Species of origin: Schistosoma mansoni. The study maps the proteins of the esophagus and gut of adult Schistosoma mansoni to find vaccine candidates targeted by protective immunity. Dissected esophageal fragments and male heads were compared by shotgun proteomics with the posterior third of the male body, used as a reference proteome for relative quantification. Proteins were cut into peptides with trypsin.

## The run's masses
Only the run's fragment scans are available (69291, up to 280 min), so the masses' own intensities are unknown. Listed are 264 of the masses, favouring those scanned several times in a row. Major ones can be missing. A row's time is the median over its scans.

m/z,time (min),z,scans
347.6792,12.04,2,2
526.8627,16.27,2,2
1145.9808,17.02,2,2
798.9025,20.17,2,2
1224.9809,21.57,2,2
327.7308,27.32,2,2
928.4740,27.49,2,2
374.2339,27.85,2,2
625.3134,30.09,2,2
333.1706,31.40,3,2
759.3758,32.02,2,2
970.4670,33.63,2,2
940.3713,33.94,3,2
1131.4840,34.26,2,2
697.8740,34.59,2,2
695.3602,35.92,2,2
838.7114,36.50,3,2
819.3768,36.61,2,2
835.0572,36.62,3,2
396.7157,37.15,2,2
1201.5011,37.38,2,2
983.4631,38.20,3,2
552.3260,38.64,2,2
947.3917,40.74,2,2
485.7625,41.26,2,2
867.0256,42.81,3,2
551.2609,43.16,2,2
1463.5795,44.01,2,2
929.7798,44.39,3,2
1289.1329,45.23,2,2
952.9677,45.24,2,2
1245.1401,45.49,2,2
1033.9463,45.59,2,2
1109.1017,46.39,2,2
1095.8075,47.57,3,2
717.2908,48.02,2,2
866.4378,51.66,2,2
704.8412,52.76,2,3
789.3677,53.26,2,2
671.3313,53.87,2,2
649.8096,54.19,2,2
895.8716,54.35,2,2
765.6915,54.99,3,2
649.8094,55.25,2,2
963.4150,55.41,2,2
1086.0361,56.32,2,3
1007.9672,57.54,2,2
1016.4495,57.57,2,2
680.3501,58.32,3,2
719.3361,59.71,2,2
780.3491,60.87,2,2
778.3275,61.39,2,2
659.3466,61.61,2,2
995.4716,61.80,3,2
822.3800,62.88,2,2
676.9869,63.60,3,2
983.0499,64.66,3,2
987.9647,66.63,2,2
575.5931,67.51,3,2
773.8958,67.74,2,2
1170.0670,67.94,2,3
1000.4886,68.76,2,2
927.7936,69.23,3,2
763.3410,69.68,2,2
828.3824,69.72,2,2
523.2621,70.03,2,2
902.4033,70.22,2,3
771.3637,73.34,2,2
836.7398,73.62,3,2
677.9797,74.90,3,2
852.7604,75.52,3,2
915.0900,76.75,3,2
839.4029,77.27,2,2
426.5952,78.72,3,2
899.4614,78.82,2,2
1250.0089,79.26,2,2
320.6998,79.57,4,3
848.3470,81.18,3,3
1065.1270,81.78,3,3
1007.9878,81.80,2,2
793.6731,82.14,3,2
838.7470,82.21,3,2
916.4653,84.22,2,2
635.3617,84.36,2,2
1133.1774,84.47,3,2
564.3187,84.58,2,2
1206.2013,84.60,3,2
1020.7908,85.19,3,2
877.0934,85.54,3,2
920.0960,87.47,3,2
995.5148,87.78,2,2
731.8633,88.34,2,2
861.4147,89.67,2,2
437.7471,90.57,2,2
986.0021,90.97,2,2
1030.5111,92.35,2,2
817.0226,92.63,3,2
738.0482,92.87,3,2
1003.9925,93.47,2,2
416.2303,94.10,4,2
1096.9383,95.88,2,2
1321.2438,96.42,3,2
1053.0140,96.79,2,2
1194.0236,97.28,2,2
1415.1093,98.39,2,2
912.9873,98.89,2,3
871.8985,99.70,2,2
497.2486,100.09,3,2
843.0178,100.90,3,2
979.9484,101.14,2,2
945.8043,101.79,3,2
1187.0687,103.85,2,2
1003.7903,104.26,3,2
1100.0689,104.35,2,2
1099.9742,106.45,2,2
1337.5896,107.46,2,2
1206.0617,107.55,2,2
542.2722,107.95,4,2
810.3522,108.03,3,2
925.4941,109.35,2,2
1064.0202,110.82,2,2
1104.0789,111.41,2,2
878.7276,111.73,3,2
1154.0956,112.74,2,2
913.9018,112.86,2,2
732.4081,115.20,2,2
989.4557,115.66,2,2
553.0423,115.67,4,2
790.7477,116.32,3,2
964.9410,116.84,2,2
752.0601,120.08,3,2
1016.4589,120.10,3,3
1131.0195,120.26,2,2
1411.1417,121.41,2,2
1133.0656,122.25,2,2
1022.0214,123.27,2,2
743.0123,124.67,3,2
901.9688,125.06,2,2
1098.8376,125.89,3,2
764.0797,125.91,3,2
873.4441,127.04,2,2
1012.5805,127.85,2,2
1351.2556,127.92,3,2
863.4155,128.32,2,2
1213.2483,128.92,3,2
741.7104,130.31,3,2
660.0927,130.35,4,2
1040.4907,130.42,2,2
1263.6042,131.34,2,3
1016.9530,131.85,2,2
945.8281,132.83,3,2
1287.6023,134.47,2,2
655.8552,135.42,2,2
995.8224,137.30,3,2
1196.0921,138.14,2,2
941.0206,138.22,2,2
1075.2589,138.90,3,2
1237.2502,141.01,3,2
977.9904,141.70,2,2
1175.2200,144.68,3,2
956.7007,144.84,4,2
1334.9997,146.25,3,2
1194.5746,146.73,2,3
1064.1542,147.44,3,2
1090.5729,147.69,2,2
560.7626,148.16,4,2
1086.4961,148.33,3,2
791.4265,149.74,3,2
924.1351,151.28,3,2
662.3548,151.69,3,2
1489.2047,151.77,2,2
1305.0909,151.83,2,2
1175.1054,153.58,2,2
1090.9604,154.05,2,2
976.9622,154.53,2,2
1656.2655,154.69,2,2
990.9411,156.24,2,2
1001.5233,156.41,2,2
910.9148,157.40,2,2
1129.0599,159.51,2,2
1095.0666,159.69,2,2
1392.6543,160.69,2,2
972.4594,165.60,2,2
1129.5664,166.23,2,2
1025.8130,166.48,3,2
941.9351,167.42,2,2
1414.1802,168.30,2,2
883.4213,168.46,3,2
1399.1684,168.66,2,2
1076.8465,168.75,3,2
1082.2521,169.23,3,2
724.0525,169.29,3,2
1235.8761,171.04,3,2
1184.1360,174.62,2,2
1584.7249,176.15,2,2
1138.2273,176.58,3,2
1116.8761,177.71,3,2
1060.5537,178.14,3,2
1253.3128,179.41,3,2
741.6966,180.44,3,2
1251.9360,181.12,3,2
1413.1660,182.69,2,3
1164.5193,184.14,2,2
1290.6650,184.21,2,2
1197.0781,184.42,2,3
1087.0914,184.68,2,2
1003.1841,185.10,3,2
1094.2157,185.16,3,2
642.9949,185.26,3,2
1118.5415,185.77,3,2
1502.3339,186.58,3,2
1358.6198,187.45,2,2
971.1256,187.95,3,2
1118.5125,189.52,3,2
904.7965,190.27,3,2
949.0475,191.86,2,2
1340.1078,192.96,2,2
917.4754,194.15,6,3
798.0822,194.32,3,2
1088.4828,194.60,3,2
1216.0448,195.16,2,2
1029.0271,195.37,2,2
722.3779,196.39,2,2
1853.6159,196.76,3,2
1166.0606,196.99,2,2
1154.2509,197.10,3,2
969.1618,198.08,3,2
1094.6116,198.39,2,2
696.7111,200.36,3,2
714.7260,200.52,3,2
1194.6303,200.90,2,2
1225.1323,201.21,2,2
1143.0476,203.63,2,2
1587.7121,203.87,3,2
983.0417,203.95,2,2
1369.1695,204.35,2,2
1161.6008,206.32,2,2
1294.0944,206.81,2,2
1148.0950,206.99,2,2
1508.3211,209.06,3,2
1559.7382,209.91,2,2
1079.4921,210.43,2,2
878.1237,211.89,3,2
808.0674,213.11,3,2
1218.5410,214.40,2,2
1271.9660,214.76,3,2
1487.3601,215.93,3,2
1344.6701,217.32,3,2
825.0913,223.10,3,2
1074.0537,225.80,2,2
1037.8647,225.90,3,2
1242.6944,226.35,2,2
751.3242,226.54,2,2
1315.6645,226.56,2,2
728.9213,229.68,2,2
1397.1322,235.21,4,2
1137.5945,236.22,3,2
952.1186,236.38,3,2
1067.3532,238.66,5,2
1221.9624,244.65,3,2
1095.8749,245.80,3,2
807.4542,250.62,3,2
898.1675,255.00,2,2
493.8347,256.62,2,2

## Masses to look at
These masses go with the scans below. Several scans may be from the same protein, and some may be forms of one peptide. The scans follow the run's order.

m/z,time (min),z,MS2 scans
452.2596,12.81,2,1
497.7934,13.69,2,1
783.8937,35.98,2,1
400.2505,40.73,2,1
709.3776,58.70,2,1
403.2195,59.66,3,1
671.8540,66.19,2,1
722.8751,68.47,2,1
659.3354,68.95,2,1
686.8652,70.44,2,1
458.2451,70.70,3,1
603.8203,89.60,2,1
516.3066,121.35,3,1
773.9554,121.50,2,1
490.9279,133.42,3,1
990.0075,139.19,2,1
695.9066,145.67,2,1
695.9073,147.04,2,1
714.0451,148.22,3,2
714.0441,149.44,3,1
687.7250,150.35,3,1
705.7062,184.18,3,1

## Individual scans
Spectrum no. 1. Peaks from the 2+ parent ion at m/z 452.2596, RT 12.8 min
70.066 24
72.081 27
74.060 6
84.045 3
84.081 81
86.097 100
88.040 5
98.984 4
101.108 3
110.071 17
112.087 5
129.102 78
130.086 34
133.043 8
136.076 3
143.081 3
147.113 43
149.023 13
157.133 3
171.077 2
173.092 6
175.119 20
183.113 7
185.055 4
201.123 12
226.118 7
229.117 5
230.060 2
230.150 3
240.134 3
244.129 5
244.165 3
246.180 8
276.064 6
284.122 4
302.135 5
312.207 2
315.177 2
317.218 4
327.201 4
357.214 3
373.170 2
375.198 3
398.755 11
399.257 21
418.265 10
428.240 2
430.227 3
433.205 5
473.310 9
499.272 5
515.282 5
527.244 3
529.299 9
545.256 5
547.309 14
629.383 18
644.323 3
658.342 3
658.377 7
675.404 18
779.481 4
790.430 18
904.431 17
Leading candidate: LDKETAVK (almost certain, 99%)
Source protein: Proteasome subunit beta (G4VAQ6)
Marked peaks: 72.081 (V immonium), 74.060 (T immonium), 84.045 (E-H2O immonium), 84.081 (K-NH3 immonium), 86.097 (L/I immonium), 88.040 (D immonium), 101.108 (K immonium), 129.102 (y1-H2O), 130.086 (y1-NH3), 147.113 (y1), 173.092 (int(TA)), 201.123 (a2), 229.117 (b2), 244.129 (int(DK)), 246.180 (y2), 284.122 (int(ETA-H2O)), 302.135 (int(ETA)), 317.218 (y3), 357.214 (b3), 373.170 (int(DKE)), 418.265 (y4), 430.227 (int(KETA)), 529.299 (y5-H2O), 547.309 (y5), 658.342 (b6), 658.377 (y6-NH3), 675.404 (y6), 790.430 (y7)

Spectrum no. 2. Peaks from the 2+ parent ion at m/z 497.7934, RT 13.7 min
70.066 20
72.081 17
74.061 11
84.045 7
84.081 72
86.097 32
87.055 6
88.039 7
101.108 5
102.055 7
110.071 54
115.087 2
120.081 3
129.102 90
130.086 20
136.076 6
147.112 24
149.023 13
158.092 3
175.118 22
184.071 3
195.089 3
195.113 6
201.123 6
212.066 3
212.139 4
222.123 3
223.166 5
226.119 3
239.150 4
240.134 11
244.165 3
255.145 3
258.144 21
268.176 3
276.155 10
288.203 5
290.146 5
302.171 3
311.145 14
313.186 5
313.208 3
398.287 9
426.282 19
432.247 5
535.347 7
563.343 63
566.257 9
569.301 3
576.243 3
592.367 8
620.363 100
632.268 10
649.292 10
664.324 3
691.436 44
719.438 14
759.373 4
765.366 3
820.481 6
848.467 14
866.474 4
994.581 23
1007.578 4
Leading candidate: RGIVHGVEK (almost certain, 99%)
Source protein: Linker histone H1 (G4LZC4)
Marked peaks: 72.081 (V immonium), 84.045 (E-H2O immonium), 84.081 (K-NH3 immonium), 86.097 (L/I immonium), 101.108 (K immonium), 102.055 (E immonium), 110.071 (H immonium), 129.102 (y1-H2O), 130.086 (y1-NH3), 147.112 (y1), 195.089 (int(HG)), 258.144 (y2-H2O), 276.155 (y2), 302.171 (b6-NH3²⁺), 398.287 (a4), 426.282 (b4), 432.247 (y4), 535.347 (a5), 563.343 (b5), 569.301 (y5), 592.367 (a6), 620.363 (b6), 691.436 (a7), 719.438 (b7), 820.481 (y8-H2O), 848.467 (b8), 994.581 (prec)

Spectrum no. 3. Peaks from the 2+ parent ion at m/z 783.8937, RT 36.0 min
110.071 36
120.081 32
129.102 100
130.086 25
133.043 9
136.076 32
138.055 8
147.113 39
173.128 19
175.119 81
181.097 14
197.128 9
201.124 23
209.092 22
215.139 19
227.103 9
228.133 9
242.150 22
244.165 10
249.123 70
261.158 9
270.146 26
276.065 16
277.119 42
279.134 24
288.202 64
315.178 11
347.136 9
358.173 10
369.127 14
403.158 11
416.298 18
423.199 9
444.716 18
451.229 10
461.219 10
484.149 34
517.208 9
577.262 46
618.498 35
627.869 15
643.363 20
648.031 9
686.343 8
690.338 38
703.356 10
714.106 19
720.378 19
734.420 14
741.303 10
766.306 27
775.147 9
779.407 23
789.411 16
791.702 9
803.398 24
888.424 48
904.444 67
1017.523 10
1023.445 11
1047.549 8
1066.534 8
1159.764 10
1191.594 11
Leading candidate: EFVSSITGNKDNQK (highly likely, 90%)
Source protein: Putative heat shock protein (G4VJ99)
Marked peaks: 120.081 (F immonium), 129.102 (y1-H2O), 130.086 (y1-NH3), 147.113 (y1), 249.123 (a2), 277.119 (b2), 358.173 (b3-H2O), 803.398 (y7), 904.444 (y8), 1017.523 (y9), 1191.594 (y11)

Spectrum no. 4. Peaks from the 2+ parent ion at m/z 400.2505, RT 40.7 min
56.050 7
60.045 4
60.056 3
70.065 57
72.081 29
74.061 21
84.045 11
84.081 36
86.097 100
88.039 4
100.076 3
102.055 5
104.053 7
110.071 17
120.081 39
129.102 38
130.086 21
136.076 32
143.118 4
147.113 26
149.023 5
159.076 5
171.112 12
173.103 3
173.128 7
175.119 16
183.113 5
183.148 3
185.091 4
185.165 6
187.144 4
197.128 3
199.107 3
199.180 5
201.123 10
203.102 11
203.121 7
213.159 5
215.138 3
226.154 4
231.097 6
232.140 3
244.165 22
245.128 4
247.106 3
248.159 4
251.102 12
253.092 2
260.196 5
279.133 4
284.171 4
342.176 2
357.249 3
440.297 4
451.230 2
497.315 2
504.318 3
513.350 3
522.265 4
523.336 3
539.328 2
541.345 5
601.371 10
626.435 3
Leading candidate: TEVLLPK (highly likely, 95%)
Source protein: Putative heat shock protein (G4VJ99)
Marked peaks: 70.065 (P immonium), 72.081 (V immonium), 74.061 (a1), 84.045 (E-H2O immonium), 84.081 (K-NH3 immonium), 86.097 (L/I immonium), 102.055 (E immonium), 129.102 (y1-H2O), 130.086 (y1-NH3), 147.113 (y1), 185.165 (int(VL-CO)), 203.102 (a2), 213.159 (int(VL)), 226.154 (y2-H2O), 231.097 (b2), 244.165 (y2), 357.249 (y3)

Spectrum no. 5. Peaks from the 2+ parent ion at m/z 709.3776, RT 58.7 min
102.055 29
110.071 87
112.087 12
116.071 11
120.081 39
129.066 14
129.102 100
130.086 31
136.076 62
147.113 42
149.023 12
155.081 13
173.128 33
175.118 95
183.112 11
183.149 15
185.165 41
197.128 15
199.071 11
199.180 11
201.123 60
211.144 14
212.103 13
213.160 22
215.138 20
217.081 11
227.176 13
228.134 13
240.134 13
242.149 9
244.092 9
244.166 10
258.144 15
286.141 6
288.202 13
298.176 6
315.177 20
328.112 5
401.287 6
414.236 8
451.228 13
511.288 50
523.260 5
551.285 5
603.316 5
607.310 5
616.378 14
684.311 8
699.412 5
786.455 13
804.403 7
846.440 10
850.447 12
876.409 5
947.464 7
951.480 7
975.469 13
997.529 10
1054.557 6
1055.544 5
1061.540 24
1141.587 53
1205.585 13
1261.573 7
Leading candidate: VLSGPNSM[Oxidation]SQLIR (almost certain, 99%)
Source protein: Polypeptide N-acetylgalactosaminyltransferase (A0A5K4EEK5)
Marked peaks: 112.087 (R-NH3 immonium), 175.118 (y1), 185.165 (a2), 213.160 (b2), 288.202 (y2), 401.287 (y3), 551.285 (b6-NH3), 616.378 (y5), 699.412 (y6-CH4SO), 850.447 (y7), 947.464 (y8-NH3), 1054.557 (y10-CH4SO), 1061.540 (y9), 1205.585 (y11)

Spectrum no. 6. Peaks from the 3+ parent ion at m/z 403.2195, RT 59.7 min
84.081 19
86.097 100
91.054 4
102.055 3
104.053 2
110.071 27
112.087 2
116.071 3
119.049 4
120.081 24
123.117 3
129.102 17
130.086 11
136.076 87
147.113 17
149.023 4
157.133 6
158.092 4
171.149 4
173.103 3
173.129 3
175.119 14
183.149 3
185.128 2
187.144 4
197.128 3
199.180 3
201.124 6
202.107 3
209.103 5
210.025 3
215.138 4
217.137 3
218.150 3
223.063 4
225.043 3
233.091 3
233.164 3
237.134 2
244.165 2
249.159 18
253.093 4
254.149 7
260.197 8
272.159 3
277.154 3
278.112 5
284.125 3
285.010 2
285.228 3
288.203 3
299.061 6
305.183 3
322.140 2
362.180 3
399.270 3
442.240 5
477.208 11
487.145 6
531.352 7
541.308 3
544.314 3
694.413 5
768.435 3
Leading candidate: YLYNLVHASK (almost certain, 99%)
Source protein: Putative heat shock protein (G4VJ99)
Marked peaks: 84.081 (K-NH3 immonium), 86.097 (L/I immonium), 110.071 (H immonium), 129.102 (y1-H2O), 130.086 (y1-NH3), 136.076 (Y immonium), 147.113 (y1), 209.103 (int(HA)), 237.134 (int(VH)), 249.159 (a2), 277.154 (b2), 278.112 (int(YN)), 305.183 (y3), 442.240 (y4), 541.308 (y5), 768.435 (y7)

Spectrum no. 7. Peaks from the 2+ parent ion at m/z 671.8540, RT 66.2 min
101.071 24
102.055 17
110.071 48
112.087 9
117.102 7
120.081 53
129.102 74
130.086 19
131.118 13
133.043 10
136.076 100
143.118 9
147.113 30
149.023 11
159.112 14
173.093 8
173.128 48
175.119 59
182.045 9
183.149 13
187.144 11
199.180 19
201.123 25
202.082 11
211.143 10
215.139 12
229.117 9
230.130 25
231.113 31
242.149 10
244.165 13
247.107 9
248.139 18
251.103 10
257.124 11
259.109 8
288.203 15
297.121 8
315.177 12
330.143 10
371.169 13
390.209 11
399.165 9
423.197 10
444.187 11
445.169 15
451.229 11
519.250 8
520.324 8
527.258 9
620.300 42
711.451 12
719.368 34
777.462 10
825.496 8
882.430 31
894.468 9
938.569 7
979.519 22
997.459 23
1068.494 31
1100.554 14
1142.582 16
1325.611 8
Leading candidate: SLYSDKEVFVR (almost certain, 99%)
Source protein: Putative heat shock protein (G4VJ99)
Marked peaks: 102.055 (E immonium), 112.087 (R-NH3 immonium), 120.081 (F immonium), 136.076 (Y immonium), 173.128 (a2), 175.119 (y1), 201.123 (b2), 520.324 (y4), 777.462 (y6), 979.519 (y8), 1142.582 (y9)

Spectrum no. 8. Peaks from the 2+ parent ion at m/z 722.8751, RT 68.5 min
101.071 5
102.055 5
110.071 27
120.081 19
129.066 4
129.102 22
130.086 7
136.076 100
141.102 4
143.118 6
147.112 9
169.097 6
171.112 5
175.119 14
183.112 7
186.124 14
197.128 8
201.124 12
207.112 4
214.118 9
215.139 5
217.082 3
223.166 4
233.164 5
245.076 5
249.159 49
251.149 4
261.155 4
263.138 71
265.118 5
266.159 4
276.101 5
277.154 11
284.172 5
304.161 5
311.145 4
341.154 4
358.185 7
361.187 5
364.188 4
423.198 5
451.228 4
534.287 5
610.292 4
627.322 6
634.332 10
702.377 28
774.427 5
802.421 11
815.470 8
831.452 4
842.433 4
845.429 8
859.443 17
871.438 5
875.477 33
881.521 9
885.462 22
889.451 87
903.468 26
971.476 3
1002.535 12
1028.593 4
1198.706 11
Leading candidate: NVFIEATGTDLHK (highly likely, 90%)
Source protein: Phenylalanine--tRNA ligase beta subunit (A0A3Q0KJB0)
Marked peaks: 102.055 (E immonium), 110.071 (H immonium), 120.081 (F immonium), 129.102 (y1-H2O), 130.086 (y1-NH3), 147.112 (y1), 186.124 (a2), 214.118 (b2), 266.159 (y2-H2O), 284.172 (y2), 361.187 (b3), 842.433 (y8), 971.476 (y9)

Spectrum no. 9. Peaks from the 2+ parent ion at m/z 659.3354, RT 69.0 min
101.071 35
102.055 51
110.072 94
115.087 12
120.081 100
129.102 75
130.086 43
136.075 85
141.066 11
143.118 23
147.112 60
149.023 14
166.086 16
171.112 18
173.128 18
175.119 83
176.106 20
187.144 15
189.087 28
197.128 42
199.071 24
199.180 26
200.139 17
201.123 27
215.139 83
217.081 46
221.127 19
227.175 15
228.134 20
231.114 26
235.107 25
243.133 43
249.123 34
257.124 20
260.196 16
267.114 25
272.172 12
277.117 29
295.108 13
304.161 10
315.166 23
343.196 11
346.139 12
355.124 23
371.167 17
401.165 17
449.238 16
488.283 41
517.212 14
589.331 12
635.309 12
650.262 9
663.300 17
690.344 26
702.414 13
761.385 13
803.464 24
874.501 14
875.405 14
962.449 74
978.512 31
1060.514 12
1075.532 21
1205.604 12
Leading candidate: ELISNASDAIER (highly likely, 95%)
Source protein: Putative heat shock protein (G4VJ99)
Marked peaks: 102.055 (a1), 175.119 (y1), 215.139 (a2), 243.133 (b2), 304.161 (y2), 315.166 (int(ISN)), 488.283 (y4), 690.344 (y6), 761.385 (y7), 875.405 (y8), 962.449 (y9), 1075.532 (y10)

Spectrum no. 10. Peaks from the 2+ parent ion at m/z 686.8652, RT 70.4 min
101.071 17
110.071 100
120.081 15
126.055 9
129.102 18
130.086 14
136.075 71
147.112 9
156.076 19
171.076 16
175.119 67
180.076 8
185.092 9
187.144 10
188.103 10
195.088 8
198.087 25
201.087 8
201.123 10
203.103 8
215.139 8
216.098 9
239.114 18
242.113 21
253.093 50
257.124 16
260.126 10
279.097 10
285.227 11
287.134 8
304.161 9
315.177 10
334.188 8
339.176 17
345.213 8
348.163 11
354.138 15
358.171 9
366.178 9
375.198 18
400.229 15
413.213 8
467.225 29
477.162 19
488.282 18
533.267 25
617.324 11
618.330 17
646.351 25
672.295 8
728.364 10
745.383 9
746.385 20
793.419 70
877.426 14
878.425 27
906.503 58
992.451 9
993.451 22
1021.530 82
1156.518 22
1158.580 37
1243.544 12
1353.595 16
Leading candidate: LTHDIFISAAER (almost certain, 99%)
Source protein: Proteasome subunit beta (G4VAQ6)
Marked peaks: 110.071 (H immonium), 120.081 (F immonium), 175.119 (y1), 187.144 (a2), 201.087 (int(AE)), 201.123 (int(IS)), 215.139 (b2), 239.114 (int(TH)), 253.093 (int(HD)), 287.134 (y2-NH3), 304.161 (y2), 334.188 (b3-H2O), 354.138 (int(THD)), 358.171 (y3-NH3), 366.178 (int(HDI)), 375.198 (y3), 467.225 (b4), 533.267 (y5), 646.351 (y6), 793.419 (y7), 906.503 (y8), 1021.530 (y9), 1158.580 (y10)

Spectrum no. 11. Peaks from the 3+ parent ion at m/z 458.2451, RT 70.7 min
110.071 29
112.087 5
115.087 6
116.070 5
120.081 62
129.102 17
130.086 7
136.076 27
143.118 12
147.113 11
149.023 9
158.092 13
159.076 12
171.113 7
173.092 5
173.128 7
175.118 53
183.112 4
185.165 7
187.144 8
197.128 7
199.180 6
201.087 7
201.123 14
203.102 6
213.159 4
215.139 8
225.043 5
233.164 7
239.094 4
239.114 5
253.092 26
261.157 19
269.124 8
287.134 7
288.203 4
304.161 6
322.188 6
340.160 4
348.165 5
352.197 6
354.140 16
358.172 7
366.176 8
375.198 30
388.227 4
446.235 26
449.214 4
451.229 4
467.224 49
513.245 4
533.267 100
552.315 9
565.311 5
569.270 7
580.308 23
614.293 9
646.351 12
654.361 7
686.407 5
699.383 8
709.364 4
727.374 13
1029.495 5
The same neutral mass as scan 10, at another charge and at about the same time. Shared peaks include that scan's b2, b4, y1, y2, y3, y5 and y6.
Leading candidate: LTHDIFISAAER (almost certain, 99%)
Source protein: Proteasome subunit beta (G4VAQ6)
Marked peaks: 110.071 (H immonium), 112.087 (R-NH3 immonium), 120.081 (F immonium), 158.092 (y1-NH3), 159.076 (int(SA)), 173.092 (int(AE-CO)), 173.128 (int(IS-CO)), 175.118 (y1), 183.112 (int(IS-H2O)), 187.144 (a2), 197.128 (b2-H2O), 201.087 (int(AE)), 201.123 (int(IS)), 215.139 (b2), 233.164 (int(IF-CO)), 239.114 (int(TH)), 253.092 (int(HD)), 261.157 (int(IF)), 287.134 (y2-NH3), 304.161 (y2), 352.197 (b3), 354.140 (int(THD)), 358.172 (y3-NH3), 366.176 (int(HDI)), 375.198 (y3), 446.235 (y4), 449.214 (b4-H2O), 467.224 (b4), 513.245 (int(HDIF)), 533.267 (y5), 552.315 (a5), 580.308 (b5), 646.351 (y6), 699.383 (a6), 709.364 (b6-H2O), 727.374 (b6)

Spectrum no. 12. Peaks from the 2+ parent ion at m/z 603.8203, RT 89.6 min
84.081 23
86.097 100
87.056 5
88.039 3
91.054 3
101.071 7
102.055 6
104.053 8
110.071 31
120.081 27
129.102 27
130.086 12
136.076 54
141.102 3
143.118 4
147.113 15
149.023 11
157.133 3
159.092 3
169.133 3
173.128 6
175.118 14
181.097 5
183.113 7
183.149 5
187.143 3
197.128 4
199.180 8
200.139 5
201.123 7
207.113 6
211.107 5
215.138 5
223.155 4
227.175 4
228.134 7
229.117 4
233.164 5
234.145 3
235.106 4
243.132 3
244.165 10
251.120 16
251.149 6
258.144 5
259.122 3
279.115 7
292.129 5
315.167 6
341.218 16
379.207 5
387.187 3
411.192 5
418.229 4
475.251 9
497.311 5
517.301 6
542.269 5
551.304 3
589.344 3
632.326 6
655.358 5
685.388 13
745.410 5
Leading candidate: LNSFIDLQEK (almost certain, 99%)
Source protein: Phenylalanine--tRNA ligase beta subunit (A0A3Q0KJB0)
Marked peaks: 84.081 (K-NH3 immonium), 86.097 (L/I immonium), 87.056 (N immonium), 88.039 (D immonium), 101.071 (Q immonium), 102.055 (E immonium), 120.081 (F immonium), 129.102 (y1-H2O), 130.086 (y1-NH3), 147.113 (y1), 200.139 (a2), 211.107 (b2-NH3), 228.134 (b2), 258.144 (y2-H2O), 315.167 (b3), 387.187 (y3-NH3), 517.301 (y4), 632.326 (y5), 745.410 (y6)

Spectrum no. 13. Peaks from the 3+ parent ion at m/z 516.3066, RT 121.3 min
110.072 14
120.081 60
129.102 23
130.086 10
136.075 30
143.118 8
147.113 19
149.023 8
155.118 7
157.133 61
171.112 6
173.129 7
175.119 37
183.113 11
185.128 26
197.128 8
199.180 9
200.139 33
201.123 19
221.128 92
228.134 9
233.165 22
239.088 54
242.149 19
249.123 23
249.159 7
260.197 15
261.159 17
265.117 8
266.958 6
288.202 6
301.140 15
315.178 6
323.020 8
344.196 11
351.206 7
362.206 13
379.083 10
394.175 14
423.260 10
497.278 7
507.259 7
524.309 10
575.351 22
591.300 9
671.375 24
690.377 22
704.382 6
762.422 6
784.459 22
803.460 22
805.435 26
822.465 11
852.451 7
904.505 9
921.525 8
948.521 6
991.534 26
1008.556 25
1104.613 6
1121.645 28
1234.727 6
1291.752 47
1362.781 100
Leading candidate: ALAGLLSVTLYNRR (almost certain, 99%)
Source protein: Proteasome subunit beta (G4VAQ6)
Marked peaks: 136.075 (Y immonium), 157.133 (a2), 175.119 (y1), 185.128 (b2), 242.149 (int(LAG)), 591.300 (y4-NH3), 704.382 (y5-NH3), 805.435 (y6-NH3), 822.465 (y6), 904.505 (y7-NH3), 921.525 (y7), 991.534 (y8-NH3), 1008.556 (y8), 1104.613 (y9-NH3), 1121.645 (y9), 1234.727 (y10), 1291.752 (y11), 1362.781 (y12)

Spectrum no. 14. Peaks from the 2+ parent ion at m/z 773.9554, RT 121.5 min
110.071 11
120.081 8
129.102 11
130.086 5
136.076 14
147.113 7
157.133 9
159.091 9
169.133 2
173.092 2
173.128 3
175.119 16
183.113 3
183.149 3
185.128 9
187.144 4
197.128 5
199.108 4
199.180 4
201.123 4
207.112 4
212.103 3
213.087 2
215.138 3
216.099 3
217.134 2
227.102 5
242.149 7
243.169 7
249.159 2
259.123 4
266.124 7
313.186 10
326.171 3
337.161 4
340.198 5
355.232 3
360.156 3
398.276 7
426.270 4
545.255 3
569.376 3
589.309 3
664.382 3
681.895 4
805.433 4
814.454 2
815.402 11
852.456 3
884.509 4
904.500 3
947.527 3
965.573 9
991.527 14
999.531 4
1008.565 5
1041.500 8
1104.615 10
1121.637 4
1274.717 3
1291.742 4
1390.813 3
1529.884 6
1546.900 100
The same neutral mass as scan 13, in a different charge state and at about the same time. Recurring here: scan 13's b2, y1, y8, y9 and y11.
Leading candidate: ALAGLLSVTLYNRR (highly likely, 90%)
Source protein: Proteasome subunit beta (G4VAQ6)
Marked peaks: 136.076 (Y immonium), 157.133 (a2), 175.119 (y1), 185.128 (b2), 242.149 (int(LAG)), 313.186 (b4), 355.232 (int(LAGL)), 398.276 (a5), 426.270 (b5), 681.895 (y12²⁺), 805.433 (y6-NH3), 904.500 (y7-NH3), 991.527 (y8-NH3), 1008.565 (y8), 1104.615 (y9-NH3), 1121.637 (y9), 1274.717 (y11-NH3), 1291.742 (y11), 1546.900 (prec)

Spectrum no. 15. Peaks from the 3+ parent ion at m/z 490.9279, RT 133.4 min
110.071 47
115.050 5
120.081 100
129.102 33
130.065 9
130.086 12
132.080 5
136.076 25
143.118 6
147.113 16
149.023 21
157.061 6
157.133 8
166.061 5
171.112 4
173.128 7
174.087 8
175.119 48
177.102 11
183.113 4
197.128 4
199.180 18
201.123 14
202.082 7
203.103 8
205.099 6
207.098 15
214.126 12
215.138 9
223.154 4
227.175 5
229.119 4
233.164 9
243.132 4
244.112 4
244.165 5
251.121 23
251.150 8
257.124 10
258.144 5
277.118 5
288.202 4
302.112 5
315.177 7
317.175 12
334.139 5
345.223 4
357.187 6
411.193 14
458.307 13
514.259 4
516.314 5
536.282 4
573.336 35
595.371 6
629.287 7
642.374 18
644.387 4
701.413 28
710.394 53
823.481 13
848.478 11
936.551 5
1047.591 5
Leading candidate: NSGFEIIHGLLDR (almost certain, 99%)
Source protein: Phenylalanine--tRNA ligase beta subunit (A0A3Q0KJB0)
Marked peaks: 110.071 (H immonium), 120.081 (F immonium), 174.087 (a2), 175.119 (y1), 202.082 (b2), 334.139 (int(GFE)), 516.314 (y4), 573.336 (y5), 710.394 (y6), 823.481 (y7), 1047.591 (y9-H2O)

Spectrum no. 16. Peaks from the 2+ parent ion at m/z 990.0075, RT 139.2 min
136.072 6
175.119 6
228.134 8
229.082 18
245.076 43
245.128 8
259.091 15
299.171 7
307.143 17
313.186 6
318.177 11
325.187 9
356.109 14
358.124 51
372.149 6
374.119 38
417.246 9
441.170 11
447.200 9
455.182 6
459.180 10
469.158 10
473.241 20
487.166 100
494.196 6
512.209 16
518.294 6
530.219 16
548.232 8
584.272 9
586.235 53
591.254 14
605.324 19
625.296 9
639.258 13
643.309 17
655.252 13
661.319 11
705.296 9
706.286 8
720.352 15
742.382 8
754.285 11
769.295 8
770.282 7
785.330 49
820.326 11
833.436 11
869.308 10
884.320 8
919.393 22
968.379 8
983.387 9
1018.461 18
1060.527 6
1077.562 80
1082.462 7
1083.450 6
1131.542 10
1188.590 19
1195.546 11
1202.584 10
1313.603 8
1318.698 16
Leading candidate: ASGSSSAILQPFLDSTVGNK (highly likely, 90%)
Source protein: Proteasome subunit beta (G4VAQ6)
Marked peaks: 318.177 (y3), 372.149 (b5-H2O), 417.246 (y4), 459.180 (b6-H2O), 473.241 (int(PFLD)), 518.294 (y5), 530.219 (b7-H2O), 548.232 (b7), 605.324 (y6), 643.309 (b8-H2O), 661.319 (b8), 720.352 (y7), 833.436 (y8), 1060.527 (y10-NH3), 1077.562 (y10), 1188.590 (y11-NH3), 1318.698 (y12)

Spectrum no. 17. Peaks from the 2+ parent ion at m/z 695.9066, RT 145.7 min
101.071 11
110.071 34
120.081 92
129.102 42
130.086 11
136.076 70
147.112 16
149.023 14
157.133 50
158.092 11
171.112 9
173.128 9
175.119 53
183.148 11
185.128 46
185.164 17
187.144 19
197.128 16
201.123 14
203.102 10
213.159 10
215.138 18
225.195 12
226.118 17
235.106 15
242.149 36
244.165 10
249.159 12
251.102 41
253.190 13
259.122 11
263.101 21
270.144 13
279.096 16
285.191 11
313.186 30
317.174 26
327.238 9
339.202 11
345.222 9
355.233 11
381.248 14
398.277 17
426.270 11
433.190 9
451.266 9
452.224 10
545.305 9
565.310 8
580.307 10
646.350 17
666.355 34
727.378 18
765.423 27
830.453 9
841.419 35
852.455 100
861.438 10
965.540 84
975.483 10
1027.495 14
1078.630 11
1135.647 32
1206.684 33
Against scan 14, the neutral mass is about 156.10 Da lighter. Recurring here: scan 14's b2, b4, b5 and y1. Shifted by that mass: that scan's y8 to 852.455 (y7 here), y9 to 965.540 (y8 here), y11 to 1135.647 (y10 here).
Leading candidate: ALAGLLSVTLYNR (almost certain, 99%)
Source protein: Proteasome subunit beta (G4VAQ6)
Marked peaks: 136.076 (Y immonium), 157.133 (a2), 158.092 (y1-NH3), 171.112 (int(GL)), 173.128 (int(LS-CO)), 175.119 (y1), 185.128 (b2), 187.144 (int(TL-CO)), 197.128 (int(TL-H2O)), 201.123 (int(LS)), 215.138 (int(TL)), 242.149 (int(LAG)), 285.191 (a4), 313.186 (b4), 355.233 (int(LAGL)), 398.277 (a5), 426.270 (b5), 452.224 (y3), 565.310 (y4), 666.355 (y5), 765.423 (y6), 852.455 (y7), 965.540 (y8), 1078.630 (y9), 1135.647 (y10), 1206.684 (y11)

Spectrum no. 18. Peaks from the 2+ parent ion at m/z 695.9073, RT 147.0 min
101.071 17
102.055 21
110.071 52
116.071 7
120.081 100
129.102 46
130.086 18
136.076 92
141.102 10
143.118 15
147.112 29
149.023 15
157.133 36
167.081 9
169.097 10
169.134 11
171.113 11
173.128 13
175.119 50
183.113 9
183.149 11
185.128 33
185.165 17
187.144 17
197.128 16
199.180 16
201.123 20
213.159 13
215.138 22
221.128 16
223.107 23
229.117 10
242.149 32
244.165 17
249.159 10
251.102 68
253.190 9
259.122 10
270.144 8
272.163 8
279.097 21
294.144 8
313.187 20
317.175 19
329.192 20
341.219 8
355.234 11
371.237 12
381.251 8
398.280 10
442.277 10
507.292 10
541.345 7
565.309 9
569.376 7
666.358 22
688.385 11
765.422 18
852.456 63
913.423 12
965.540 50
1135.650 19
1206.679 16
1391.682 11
Same precursor as scan 17. The peaks in common include scan 17's y1, y4, y5, y6, y7, y8, y10 and y11.
Leading candidate: ALAGLLSVTLYNR (almost certain, 99%)
Source protein: Proteasome subunit beta (G4VAQ6)
Marked peaks: 136.076 (Y immonium), 157.133 (a2), 175.119 (y1), 185.128 (b2), 242.149 (int(LAG)), 313.187 (b4), 355.234 (int(LAGL)), 565.309 (y4), 666.358 (y5), 765.422 (y6), 852.456 (y7), 965.540 (y8), 1135.650 (y10), 1206.679 (y11)

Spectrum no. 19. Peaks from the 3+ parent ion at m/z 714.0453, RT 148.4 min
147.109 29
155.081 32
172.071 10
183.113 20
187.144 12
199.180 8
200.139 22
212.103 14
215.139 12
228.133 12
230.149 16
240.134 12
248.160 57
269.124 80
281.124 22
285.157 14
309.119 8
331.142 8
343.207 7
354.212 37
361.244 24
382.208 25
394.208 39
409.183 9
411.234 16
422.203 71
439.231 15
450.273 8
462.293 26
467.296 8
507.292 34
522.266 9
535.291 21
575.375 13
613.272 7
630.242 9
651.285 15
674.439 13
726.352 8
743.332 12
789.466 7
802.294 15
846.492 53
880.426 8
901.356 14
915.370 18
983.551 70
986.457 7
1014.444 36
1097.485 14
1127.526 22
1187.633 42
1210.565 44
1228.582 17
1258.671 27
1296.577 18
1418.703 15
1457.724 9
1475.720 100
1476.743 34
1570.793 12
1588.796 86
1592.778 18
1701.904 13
Leading candidate: LGPGNILGC[Carbamidomethyl]AGFHGDVLTLTK (almost certain, 99%)
Source protein: Proteasome subunit beta (G4VAQ6)
Marked peaks: 155.081 (int(GP)), 172.071 (int(GN)), 187.144 (int(LT-CO)), 200.139 (int(NI-CO)), 212.103 (int(GPG)), 215.139 (int(LT)), 228.133 (int(NI)), 230.149 (y2-H2O), 248.160 (y2), 269.124 (int(PGN)), 285.157 (int(GNI)), 331.142 (int(LGC[Carbamidomethyl])), 361.244 (y3), 382.208 (int(PGNI)), 409.183 (int(HGDV)), 411.234 (a5), 422.203 (b5-NH3), 439.231 (b5), 462.293 (y4), 535.291 (b6-NH3), 575.375 (y5), 674.439 (y6), 789.466 (y7), 846.492 (y8), 983.551 (y9), 1187.633 (y11), 1258.671 (y12), 1418.703 (y13), 1457.724 (y14-H2O), 1475.720 (y14), 1570.793 (y15-H2O), 1588.796 (y15), 1701.904 (y16)

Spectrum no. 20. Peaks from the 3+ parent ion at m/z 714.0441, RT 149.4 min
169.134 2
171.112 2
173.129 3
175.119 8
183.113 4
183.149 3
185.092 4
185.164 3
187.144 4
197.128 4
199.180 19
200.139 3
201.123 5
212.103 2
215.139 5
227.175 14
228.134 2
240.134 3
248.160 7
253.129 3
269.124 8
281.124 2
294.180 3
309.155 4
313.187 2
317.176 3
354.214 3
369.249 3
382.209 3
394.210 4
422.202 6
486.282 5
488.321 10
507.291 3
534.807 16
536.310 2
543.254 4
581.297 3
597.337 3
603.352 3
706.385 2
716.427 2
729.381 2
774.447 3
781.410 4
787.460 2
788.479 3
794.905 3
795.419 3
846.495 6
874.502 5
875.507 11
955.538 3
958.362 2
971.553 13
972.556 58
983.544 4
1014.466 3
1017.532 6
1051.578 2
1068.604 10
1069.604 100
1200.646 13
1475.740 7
The same precursor as scan 19. The peaks in common include scan 19's y2, y8, y9 and y14.
Leading candidate: LGPGNILGC[Carbamidomethyl]AGFHGDVLTLTK (highly likely, 90%)
Source protein: Proteasome subunit beta (G4VAQ6)
Marked peaks: 171.112 (b2), 248.160 (y2), 422.202 (b5-NH3), 794.905 (y15²⁺), 846.495 (y8), 983.544 (y9), 1475.740 (y14)

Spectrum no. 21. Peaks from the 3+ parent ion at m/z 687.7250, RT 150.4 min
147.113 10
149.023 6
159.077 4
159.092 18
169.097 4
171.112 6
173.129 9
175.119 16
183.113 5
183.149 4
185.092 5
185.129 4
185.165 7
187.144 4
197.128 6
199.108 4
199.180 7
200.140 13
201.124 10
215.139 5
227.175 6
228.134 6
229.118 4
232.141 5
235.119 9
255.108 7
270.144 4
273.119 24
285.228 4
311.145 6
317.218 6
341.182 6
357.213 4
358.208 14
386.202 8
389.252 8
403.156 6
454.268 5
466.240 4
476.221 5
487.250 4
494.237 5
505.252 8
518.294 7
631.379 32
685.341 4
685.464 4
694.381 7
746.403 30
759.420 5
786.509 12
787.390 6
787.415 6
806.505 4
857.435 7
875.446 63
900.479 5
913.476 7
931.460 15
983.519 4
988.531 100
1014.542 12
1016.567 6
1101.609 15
Leading candidate: TPASHPPVINM[Oxidation]ITAAILAVK picked at isotope +1 (highly likely, 90%)
Source protein: Linker histone H1 (G4LZC4)
Marked peaks: 147.113 (y1), 171.112 (a2), 199.108 (b2), 270.144 (b3), 317.218 (y3), 466.240 (a5), 476.221 (b5-H2O), 494.237 (b5), 685.464 (y7), 759.420 (a8), 786.509 (y8), 787.415 (b8), 1014.542 (b10)

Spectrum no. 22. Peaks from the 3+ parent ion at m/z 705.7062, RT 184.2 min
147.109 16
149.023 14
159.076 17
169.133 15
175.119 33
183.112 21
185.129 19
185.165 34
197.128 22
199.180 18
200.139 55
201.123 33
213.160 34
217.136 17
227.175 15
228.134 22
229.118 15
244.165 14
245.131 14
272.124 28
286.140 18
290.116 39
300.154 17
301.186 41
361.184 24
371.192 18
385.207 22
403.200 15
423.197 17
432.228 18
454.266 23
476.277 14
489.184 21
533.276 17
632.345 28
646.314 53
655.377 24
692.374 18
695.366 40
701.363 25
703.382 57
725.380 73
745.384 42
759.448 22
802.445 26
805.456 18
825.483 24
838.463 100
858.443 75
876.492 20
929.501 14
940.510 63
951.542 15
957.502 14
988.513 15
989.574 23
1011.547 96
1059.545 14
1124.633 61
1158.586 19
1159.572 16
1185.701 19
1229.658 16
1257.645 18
Leading candidate: RFFPFYVSNVLVGLDEGR (almost certain, 99%)
Source protein: Proteasome subunit beta (G4VAQ6)
Marked peaks: 175.119 (y1), 286.140 (int(GLD)), 361.184 (y3), 385.207 (int(VGLD)), 646.314 (y6), 695.366 (b5), 745.384 (y7), 858.443 (b6), 929.501 (a7), 940.510 (y9-NH3), 957.502 (b7), 1158.586 (b9), 1257.645 (b10)

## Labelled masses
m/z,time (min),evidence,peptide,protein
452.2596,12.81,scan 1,LDKETAVK,Proteasome subunit beta (G4VAQ6)
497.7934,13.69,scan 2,RGIVHGVEK,Linker histone H1 (G4LZC4)
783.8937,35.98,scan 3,EFVSSITGNKDNQK,Putative heat shock protein (G4VJ99)
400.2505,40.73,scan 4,TEVLLPK,Putative heat shock protein (G4VJ99)
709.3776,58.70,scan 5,VLSGPNSM[Oxidation]SQLIR,Polypeptide N-acetylgalactosaminyltransferase (A0A5K4EEK5)
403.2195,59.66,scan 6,YLYNLVHASK,Putative heat shock protein (G4VJ99)
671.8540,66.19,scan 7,SLYSDKEVFVR,Putative heat shock protein (G4VJ99)
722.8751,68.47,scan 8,NVFIEATGTDLHK,Phenylalanine--tRNA ligase beta subunit (A0A3Q0KJB0)
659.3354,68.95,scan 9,ELISNASDAIER,Putative heat shock protein (G4VJ99)
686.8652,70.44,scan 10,LTHDIFISAAER,Proteasome subunit beta (G4VAQ6)
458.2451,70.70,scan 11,LTHDIFISAAER,Proteasome subunit beta (G4VAQ6)
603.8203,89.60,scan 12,LNSFIDLQEK,Phenylalanine--tRNA ligase beta subunit (A0A3Q0KJB0)
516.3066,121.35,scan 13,ALAGLLSVTLYNRR,Proteasome subunit beta (G4VAQ6)
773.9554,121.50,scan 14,ALAGLLSVTLYNRR,Proteasome subunit beta (G4VAQ6)
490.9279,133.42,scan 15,NSGFEIIHGLLDR,Phenylalanine--tRNA ligase beta subunit (A0A3Q0KJB0)
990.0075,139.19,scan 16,ASGSSSAILQPFLDSTVGNK,Proteasome subunit beta (G4VAQ6)
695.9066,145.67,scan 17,ALAGLLSVTLYNR,Proteasome subunit beta (G4VAQ6)
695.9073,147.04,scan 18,ALAGLLSVTLYNR,Proteasome subunit beta (G4VAQ6)
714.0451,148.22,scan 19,LGPGNILGC[Carbamidomethyl]AGFHGDVLTLTK,Proteasome subunit beta (G4VAQ6)
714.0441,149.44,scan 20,LGPGNILGC[Carbamidomethyl]AGFHGDVLTLTK,Proteasome subunit beta (G4VAQ6)
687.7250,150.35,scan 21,TPASHPPVINM[Oxidation]ITAAILAVK picked at isotope +1,Linker histone H1 (G4LZC4)
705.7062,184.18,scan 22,RFFPFYVSNVLVGLDEGR,Proteasome subunit beta (G4VAQ6)

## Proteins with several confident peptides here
- Scans 1, 10, 11, 13, 14, 16, 17, 18, 19, 20 and 22: 7 peptides of Proteasome subunit beta (G4VAQ6). These scans cover residues 47-67, 88-118, 137-156 and 165-184 of its 212 residues.
- Scans 2 and 21: 2 peptides of Linker histone H1 (G4LZC4). These scans cover residues 19-38 and 69-77 of its 169 residues.
- Scans 3, 4, 6, 7 and 9: 5 peptides of Putative heat shock protein (G4VJ99). These scans cover residues 84-106, 166-179, 367-373 and 644-653 of its 704 residues.
- Scans 8, 12 and 15: 3 peptides of Phenylalanine--tRNA ligase beta subunit (A0A3Q0KJB0). These scans cover residues 135-144, 249-261 and 521-533 of its 612 residues.